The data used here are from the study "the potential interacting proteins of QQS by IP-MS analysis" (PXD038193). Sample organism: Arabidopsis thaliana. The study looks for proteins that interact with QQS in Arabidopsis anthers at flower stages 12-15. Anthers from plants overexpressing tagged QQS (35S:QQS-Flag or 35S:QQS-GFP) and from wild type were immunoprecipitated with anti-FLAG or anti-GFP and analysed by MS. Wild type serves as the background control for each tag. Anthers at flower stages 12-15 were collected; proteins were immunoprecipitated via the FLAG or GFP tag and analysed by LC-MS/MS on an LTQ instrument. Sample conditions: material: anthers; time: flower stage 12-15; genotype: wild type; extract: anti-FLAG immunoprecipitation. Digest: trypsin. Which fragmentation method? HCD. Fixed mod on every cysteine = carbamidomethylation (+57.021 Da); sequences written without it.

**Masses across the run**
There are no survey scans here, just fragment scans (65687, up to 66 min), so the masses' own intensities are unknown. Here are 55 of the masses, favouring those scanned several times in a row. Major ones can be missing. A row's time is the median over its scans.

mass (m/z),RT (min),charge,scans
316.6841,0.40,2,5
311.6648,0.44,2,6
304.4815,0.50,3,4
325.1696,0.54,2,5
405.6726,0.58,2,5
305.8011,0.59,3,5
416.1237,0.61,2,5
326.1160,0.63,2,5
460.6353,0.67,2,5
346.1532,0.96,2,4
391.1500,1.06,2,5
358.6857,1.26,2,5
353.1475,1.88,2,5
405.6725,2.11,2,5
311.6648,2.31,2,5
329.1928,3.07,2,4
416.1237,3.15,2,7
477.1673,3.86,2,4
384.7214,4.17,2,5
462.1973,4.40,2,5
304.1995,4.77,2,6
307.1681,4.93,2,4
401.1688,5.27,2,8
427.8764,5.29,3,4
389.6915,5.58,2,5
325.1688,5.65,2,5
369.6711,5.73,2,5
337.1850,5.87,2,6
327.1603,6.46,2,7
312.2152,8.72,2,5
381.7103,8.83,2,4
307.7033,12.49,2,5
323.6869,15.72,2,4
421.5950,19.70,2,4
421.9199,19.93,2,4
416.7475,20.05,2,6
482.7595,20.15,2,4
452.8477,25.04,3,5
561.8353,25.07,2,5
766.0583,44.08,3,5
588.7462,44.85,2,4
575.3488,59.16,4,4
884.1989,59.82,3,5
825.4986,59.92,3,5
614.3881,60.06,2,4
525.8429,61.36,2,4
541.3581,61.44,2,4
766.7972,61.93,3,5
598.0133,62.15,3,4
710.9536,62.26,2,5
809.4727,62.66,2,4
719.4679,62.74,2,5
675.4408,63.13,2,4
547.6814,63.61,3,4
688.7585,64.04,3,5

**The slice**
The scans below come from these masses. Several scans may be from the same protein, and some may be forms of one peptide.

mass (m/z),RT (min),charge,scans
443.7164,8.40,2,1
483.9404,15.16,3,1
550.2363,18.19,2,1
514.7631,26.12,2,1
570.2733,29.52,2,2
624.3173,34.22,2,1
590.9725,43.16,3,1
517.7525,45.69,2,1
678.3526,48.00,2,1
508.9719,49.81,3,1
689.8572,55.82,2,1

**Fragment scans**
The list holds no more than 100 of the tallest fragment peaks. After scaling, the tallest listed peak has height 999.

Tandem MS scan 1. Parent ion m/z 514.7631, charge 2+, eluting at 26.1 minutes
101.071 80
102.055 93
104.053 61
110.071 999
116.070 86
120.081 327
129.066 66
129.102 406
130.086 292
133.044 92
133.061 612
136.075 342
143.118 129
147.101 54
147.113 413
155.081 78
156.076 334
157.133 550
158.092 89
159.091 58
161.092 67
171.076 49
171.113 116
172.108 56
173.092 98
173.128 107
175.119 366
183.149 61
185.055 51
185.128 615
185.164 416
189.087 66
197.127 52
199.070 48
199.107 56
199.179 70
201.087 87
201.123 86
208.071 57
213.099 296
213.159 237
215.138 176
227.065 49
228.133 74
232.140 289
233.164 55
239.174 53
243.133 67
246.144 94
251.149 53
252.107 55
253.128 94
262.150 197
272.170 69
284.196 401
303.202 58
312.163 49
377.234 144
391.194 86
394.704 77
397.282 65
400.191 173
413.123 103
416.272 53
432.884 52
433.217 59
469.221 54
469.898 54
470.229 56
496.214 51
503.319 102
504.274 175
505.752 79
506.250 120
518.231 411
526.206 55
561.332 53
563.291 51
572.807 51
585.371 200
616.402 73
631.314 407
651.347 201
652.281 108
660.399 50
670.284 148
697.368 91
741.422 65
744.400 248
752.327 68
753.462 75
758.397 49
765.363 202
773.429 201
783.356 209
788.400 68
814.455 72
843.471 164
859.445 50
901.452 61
Call: CDHLSLGVK [leaning]
Fragment annotation: imm. H = 110.071, y1-H2O = 129.102, y1-NH3 = 130.086, a1 = 133.044, y1 = 147.113, y3 = 303.202, y7++ = 377.234, b3 = 413.123, y5 = 503.319, prec-H2O++ = 505.752, prec-NH3++ = 506.250, b4 = 526.206, y6 = 616.402, y7 = 753.462

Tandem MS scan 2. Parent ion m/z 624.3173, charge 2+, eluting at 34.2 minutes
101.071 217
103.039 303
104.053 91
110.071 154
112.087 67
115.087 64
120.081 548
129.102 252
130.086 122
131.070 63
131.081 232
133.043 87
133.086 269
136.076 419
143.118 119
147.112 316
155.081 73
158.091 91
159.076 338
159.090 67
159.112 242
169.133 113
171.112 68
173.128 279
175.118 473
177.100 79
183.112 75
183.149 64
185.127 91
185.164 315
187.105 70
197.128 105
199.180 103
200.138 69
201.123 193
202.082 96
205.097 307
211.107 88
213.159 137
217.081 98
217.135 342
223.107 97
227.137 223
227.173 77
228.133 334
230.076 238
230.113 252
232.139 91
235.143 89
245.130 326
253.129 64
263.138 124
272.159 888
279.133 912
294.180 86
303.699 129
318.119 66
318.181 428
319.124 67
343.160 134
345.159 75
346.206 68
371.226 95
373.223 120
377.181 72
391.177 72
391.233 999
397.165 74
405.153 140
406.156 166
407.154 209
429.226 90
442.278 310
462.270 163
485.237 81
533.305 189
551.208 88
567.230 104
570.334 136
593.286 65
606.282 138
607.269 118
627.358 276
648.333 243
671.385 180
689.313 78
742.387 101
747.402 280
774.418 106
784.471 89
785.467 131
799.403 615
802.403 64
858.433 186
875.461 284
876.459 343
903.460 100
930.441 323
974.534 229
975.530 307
Call: FGLMGDGQPIGR [confident]
Fragment annotation: imm. Q = 101.071, imm. M = 104.053, imm. R-NH3 = 112.087, imm. F = 120.081, y1-NH3 = 158.091, y1 = 175.118, a2 = 177.100, b2 = 205.097, y2 = 232.139, b3 = 318.181, y4 = 442.278, y5 = 570.334, y6 = 627.358, y7 = 742.387, y8 = 799.403, y9 = 930.441

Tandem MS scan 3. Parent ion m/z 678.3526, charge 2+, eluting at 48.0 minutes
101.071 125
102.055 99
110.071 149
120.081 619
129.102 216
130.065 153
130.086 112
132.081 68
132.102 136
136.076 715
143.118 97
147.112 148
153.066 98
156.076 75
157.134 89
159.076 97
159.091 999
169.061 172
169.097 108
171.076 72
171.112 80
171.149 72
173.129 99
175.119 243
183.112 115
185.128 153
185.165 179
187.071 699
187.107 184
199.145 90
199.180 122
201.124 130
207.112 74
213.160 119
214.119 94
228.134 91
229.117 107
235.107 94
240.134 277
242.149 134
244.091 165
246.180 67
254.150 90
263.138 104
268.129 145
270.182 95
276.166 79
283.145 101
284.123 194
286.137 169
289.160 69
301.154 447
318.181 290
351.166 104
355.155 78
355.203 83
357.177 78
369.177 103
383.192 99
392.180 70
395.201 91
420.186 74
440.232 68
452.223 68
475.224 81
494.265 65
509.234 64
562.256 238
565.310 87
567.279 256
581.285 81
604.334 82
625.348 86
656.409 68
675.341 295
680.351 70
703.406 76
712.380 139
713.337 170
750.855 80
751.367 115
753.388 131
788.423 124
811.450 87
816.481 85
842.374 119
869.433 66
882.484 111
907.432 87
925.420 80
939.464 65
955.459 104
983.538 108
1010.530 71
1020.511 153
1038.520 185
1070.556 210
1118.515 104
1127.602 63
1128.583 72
Call: EGVSTAVSHGLWL [confident]
Fragment annotation: a1 = 102.055, imm. H = 110.071, y1 = 132.102, a2 = 159.076, imm. W = 159.091, b2-H2O = 169.061, b2 = 187.071, b3-H2O = 268.129, b3 = 286.137, y2 = 318.181, b4-H2O = 355.155, int(AVSH) = 395.201, y5 = 625.348, y6 = 712.380, b8-H2O = 713.337, y7 = 811.450, y8 = 882.484, b10-H2O = 907.432, b10 = 925.420, y9 = 983.538, a11 = 1010.530, b11-H2O = 1020.511, b11 = 1038.520, y10 = 1070.556

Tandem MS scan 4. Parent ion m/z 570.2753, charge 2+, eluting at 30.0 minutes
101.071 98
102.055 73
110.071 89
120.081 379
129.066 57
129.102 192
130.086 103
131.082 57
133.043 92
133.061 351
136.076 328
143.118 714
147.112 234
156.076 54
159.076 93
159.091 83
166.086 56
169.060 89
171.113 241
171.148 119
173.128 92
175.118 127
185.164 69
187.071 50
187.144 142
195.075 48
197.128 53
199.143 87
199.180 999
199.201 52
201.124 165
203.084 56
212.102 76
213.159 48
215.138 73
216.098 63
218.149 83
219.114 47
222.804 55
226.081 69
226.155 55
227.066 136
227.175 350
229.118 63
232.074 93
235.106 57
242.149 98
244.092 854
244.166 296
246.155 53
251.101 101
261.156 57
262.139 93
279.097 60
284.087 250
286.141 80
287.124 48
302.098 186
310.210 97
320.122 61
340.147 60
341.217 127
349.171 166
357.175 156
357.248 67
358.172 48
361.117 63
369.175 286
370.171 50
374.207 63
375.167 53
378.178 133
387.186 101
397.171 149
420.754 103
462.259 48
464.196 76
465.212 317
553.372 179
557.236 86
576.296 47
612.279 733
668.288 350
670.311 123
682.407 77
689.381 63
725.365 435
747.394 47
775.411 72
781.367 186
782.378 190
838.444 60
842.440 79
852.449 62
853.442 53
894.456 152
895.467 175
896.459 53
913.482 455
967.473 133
Call: EGDLLFSCAK [confident]
Fragment annotation: a1 = 102.055, imm. F = 120.081, y1-H2O = 129.102, y1-NH3 = 130.086, imm. C(cam) = 133.043, y1 = 147.112, a2 = 159.076, b2-H2O = 169.060, b2 = 187.071, y2-NH3 = 201.124, y2 = 218.149, b3-H2O = 284.087, b3 = 302.098, y3 = 378.178, b4-H2O = 397.171, y4 = 465.212, y5 = 612.279, y6 = 725.365, y7 = 838.444
Apparently also in the isolation window: AVDYLNSLDK [z=2] - b2 = 171.113, y2 = 262.139, b3 = 286.141, y5 = 576.296, y6 = 689.381, y7 = 852.449, y8 = 967.473

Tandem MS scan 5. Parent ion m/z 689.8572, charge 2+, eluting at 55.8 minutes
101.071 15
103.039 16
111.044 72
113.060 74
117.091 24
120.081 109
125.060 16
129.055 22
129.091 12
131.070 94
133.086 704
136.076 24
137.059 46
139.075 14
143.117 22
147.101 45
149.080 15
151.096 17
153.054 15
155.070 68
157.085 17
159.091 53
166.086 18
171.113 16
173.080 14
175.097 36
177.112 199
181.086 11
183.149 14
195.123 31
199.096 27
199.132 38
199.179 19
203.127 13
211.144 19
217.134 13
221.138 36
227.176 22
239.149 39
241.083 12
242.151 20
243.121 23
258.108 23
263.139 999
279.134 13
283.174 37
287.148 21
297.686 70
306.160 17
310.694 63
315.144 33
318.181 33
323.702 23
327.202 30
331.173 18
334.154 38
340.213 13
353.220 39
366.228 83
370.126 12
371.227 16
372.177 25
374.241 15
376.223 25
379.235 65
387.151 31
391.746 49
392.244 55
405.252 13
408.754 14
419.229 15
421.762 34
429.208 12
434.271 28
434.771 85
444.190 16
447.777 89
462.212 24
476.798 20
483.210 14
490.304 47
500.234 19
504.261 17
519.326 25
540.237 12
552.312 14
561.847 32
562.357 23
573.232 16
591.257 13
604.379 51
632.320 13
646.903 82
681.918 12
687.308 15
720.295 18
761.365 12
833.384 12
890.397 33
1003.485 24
Call: GIFWQEEIIPF [confident]
Fragment annotation: imm. Q = 101.071, imm. F = 120.081, a2 = 143.117, imm. W = 159.091, y1 = 166.086, b2 = 171.113, y2 = 263.139, b3 = 318.181, int(EEI) = 372.177, y3 = 376.223, int(QEE) = 387.151, int(WQE) = 444.190, int(FWQ) = 462.212, int(QEEI) = 500.234, b4 = 504.261, int(WQEE) = 573.232, int(FWQE) = 591.257, b5 = 632.320, b6 = 761.365, b7 = 890.397, b8 = 1003.485

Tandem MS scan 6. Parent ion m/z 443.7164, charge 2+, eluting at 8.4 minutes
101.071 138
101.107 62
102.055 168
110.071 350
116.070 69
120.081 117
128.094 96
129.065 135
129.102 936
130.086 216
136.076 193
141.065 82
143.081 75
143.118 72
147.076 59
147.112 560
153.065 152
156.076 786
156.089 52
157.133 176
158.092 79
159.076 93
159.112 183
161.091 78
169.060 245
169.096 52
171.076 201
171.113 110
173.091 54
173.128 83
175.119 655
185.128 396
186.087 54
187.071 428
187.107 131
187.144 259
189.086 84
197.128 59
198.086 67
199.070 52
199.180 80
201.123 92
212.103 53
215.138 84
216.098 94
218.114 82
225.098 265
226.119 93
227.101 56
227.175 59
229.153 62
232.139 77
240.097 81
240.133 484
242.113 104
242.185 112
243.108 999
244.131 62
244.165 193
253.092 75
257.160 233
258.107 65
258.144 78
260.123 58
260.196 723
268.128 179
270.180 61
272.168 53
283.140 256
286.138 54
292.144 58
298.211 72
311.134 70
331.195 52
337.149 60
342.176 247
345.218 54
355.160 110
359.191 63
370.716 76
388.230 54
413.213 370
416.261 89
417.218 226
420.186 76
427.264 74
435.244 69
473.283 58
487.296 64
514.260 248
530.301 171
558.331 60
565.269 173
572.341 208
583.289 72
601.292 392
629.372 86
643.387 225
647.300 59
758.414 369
Against scan 3, this peptide measures about 469.27 Da lighter. The peaks in common include scan 3's b2 and b3. Shifted by that mass: that scan's y5 to 156.076 (y1 here), y6 to 243.108 (y2 here), y7 to 342.176 (y3 here), y8 to 413.213 (y4 here), y9 to 514.260 (y5 here).
Call: EGVSTAVSH [confident]
Fragment annotation: a1 = 102.055, imm. H = 110.071, y1 = 156.076, a2 = 159.076, b2-H2O = 169.060, b2 = 187.071, y2-H2O = 225.098, int(GVS-H2O) = 226.119, int(STA-H2O) = 242.113, y2 = 243.108, int(GVS) = 244.131, a3 = 258.144, int(STA) = 260.123, b3-H2O = 268.128, b3 = 286.138, y6-H2O++ = 292.144, y3 = 342.176, b4-H2O = 355.160, int(VSTA) = 359.191, y4 = 413.213, y5 = 514.260, y6 = 601.292

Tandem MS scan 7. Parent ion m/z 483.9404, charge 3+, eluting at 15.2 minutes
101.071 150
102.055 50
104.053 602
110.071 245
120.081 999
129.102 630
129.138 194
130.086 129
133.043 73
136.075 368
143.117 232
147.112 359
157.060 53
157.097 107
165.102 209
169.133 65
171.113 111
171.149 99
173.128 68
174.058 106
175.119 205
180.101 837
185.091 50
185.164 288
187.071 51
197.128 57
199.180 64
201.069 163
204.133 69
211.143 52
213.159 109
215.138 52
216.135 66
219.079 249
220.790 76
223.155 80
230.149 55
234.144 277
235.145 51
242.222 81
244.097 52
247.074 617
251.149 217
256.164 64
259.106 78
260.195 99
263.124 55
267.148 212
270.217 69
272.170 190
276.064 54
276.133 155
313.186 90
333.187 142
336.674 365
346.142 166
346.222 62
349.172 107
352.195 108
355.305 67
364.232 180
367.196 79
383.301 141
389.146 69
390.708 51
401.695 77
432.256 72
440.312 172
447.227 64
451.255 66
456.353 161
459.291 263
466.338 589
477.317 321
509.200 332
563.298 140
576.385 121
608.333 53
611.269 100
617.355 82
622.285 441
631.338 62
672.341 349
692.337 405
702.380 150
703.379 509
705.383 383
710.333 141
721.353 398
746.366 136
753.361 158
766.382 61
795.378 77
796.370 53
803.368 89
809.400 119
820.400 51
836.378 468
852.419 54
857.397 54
Call: HLIIVQDGDPSKK [fairly confident]
Fragment annotation: imm. Q = 101.071, imm. H = 110.071, y1-H2O = 129.102, y1-NH3 = 130.086, y1 = 147.112, a2 = 223.155, y4++ = 230.149, b2 = 251.149, b3-H2O = 346.222, b3 = 364.232, y4 = 459.291, b4 = 477.317, b5 = 576.385, y6 = 631.338, y7 = 746.366, y8-NH3 = 857.397

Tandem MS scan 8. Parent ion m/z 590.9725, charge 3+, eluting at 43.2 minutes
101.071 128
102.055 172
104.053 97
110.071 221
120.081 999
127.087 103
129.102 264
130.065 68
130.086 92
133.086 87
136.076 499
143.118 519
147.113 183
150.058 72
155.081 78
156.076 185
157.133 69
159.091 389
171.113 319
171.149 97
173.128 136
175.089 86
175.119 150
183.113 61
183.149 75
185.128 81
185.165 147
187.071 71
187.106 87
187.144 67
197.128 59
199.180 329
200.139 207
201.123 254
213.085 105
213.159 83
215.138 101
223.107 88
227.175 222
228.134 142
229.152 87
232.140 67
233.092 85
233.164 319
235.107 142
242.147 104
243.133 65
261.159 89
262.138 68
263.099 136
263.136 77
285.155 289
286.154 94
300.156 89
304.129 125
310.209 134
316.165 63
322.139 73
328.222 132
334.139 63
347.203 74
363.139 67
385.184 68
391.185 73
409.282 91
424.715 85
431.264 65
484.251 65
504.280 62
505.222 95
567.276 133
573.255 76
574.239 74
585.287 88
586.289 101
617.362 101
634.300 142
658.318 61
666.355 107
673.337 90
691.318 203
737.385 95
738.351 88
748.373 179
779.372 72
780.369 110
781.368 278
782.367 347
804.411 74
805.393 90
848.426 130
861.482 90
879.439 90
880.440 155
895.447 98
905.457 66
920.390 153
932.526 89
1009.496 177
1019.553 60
Call: AVWGPLNQTIVSGGEDK [confident]
Fragment annotation: imm. Q = 101.071, imm. E = 102.055, y1-H2O = 129.102, y1-NH3 = 130.086, a2 = 143.118, y1 = 147.113, imm. W = 159.091, b2 = 171.113, y2 = 262.138, y3 = 391.185, y5 = 505.222, y6-H2O = 574.239, prec-NH3+++ = 585.287, y7 = 691.318, y8 = 804.411, b8-H2O = 848.426, y9 = 905.457

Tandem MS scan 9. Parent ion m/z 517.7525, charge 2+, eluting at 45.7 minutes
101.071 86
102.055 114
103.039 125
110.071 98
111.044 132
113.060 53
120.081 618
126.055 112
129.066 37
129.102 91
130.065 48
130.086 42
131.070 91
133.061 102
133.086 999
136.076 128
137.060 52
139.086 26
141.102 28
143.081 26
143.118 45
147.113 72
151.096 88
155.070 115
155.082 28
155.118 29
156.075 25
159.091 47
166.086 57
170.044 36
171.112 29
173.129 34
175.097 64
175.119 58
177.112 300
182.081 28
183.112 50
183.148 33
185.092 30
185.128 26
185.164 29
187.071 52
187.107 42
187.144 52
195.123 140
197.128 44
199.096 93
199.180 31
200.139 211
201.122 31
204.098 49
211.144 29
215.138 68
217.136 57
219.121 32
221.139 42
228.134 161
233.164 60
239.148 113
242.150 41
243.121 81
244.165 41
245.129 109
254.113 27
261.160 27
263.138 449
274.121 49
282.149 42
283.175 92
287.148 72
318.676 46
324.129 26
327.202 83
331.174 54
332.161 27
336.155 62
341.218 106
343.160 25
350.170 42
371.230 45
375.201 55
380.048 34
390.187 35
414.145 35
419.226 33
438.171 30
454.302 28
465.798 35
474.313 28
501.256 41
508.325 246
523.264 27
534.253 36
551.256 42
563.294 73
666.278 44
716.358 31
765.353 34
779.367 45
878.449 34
Call: NLLCPSSPF [leaning]
Fragment annotation: imm. F = 120.081, y1 = 166.086, a2 = 200.139, b2 = 228.134, y2-H2O = 245.129, y2 = 263.138, y3-H2O = 332.161, b3 = 341.218, y3 = 350.170, y5 = 534.253

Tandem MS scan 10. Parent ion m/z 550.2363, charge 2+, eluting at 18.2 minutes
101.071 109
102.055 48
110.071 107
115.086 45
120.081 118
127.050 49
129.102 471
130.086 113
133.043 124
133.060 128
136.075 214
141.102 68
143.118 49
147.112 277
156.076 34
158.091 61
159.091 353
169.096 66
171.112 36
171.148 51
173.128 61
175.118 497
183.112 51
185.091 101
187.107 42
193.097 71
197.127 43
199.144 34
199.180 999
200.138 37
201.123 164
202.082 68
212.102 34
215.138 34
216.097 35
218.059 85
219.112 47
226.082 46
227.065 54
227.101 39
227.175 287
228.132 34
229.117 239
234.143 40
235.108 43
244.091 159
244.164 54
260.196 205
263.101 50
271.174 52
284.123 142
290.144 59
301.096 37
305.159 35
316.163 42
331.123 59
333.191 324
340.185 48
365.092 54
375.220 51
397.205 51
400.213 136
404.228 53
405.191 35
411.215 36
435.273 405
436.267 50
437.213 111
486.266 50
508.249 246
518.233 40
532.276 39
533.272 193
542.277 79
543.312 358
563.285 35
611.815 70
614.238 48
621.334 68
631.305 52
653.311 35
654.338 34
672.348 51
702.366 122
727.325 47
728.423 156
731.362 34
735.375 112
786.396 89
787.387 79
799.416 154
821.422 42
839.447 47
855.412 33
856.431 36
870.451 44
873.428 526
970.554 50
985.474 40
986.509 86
Call: CGM[Oxidation]NLAFDR [fairly confident]
Fragment annotation: imm. F = 120.081, a1 = 133.043, y1-NH3 = 158.091, y1 = 175.118, b2 = 218.059, y2 = 290.144, b3-CH4SO = 301.096, b3 = 365.092, y3 = 437.213, y4 = 508.249, prec-CH4SO++ = 518.233, y5 = 621.334, y6 = 735.375

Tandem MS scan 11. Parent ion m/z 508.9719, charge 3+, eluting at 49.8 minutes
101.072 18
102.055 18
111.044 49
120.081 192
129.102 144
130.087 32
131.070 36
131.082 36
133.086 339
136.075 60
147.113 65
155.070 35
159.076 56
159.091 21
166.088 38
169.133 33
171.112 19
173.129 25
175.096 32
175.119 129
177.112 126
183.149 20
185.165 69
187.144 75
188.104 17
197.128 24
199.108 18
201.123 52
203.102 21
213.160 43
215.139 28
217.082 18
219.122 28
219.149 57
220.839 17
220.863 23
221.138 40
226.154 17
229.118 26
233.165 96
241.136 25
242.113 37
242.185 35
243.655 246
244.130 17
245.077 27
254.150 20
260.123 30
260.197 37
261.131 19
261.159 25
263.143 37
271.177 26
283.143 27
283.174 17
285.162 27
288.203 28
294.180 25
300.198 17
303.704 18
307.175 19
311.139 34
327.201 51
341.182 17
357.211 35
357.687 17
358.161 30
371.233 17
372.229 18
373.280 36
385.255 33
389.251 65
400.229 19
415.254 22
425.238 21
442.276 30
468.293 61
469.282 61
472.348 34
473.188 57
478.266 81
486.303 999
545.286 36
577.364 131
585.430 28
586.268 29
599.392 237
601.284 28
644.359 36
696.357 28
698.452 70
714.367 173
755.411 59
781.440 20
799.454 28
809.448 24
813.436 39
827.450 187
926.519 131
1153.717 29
Call: LKDELDIVIPTIR [confident]
Fragment annotation: imm. E = 102.055, int(PT-CO) = 171.112, y1 = 175.119, int(IV-CO) = 185.165, int(TI-CO) = 187.144, int(TI-H2O) = 197.128, int(PT) = 199.108, int(LD-CO) = 201.123, int(IV) = 213.160, int(TI) = 215.139, int(DE-CO) = 217.082, int(LD) = 229.118, b2 = 242.185, y4++ = 243.655, int(KD) = 244.130, int(DE) = 245.077, y2-NH3 = 271.177, y2 = 288.203, y5++ = 300.198, b3 = 357.211, b6++ = 357.687, int(DEL) = 358.161, y3 = 389.251, y4-H2O = 468.293, y4-NH3 = 469.282, int(DELD) = 473.188, y4 = 486.303, y5 = 599.392, b6-H2O = 696.357, y6 = 698.452, b6 = 714.367, a7 = 799.454, b7-H2O = 809.448, b7 = 827.450, b8 = 926.519

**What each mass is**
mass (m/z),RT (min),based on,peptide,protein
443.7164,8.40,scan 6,EGVSTAVSH,RGP2 (or a close relative)
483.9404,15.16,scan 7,HLIIVQDGDPSKK,RGP2
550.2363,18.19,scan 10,CGM[Oxidation]NLAFDR,RGP2 (or a close relative)
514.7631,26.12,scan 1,CDHLSLGVK (uncertain),"RGP2, if the peptide is right"
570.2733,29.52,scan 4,EGDLLFSCAK,TIF3I1
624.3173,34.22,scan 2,FGLMGDGQPIGR,RGP2 (or a close relative)
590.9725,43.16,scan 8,AVWGPLNQTIVSGGEDK,TIF3I1
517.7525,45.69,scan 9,NLLCPSSPF (uncertain),"RGP2, if the peptide is right"
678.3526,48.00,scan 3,EGVSTAVSHGLWL,RGP2 (or a close relative)
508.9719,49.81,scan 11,LKDELDIVIPTIR,RGP2 (or a close relative)
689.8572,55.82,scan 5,GIFWQEEIIPF,RGP2

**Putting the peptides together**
- Scans 2, 3, 5, 6, 7, 10 and 11: 7 peptides of UDP-arabinopyranose mutase 2 (RGP2, Q9LFW1). These scans cover residues 18-30, 46-58, 166-178, 215-223, 232-243 and 289-299 of its 360 residues. 5 of the peptides could also come from a close relative. Scans 1 and 9 may belong here too.
- Scans 4 and 8: 2 peptides of Eukaryotic translation initiation factor 3 subunit I (TIF3I1, Q38884). These scans cover residues 21-30 and 154-170 of its 328 residues.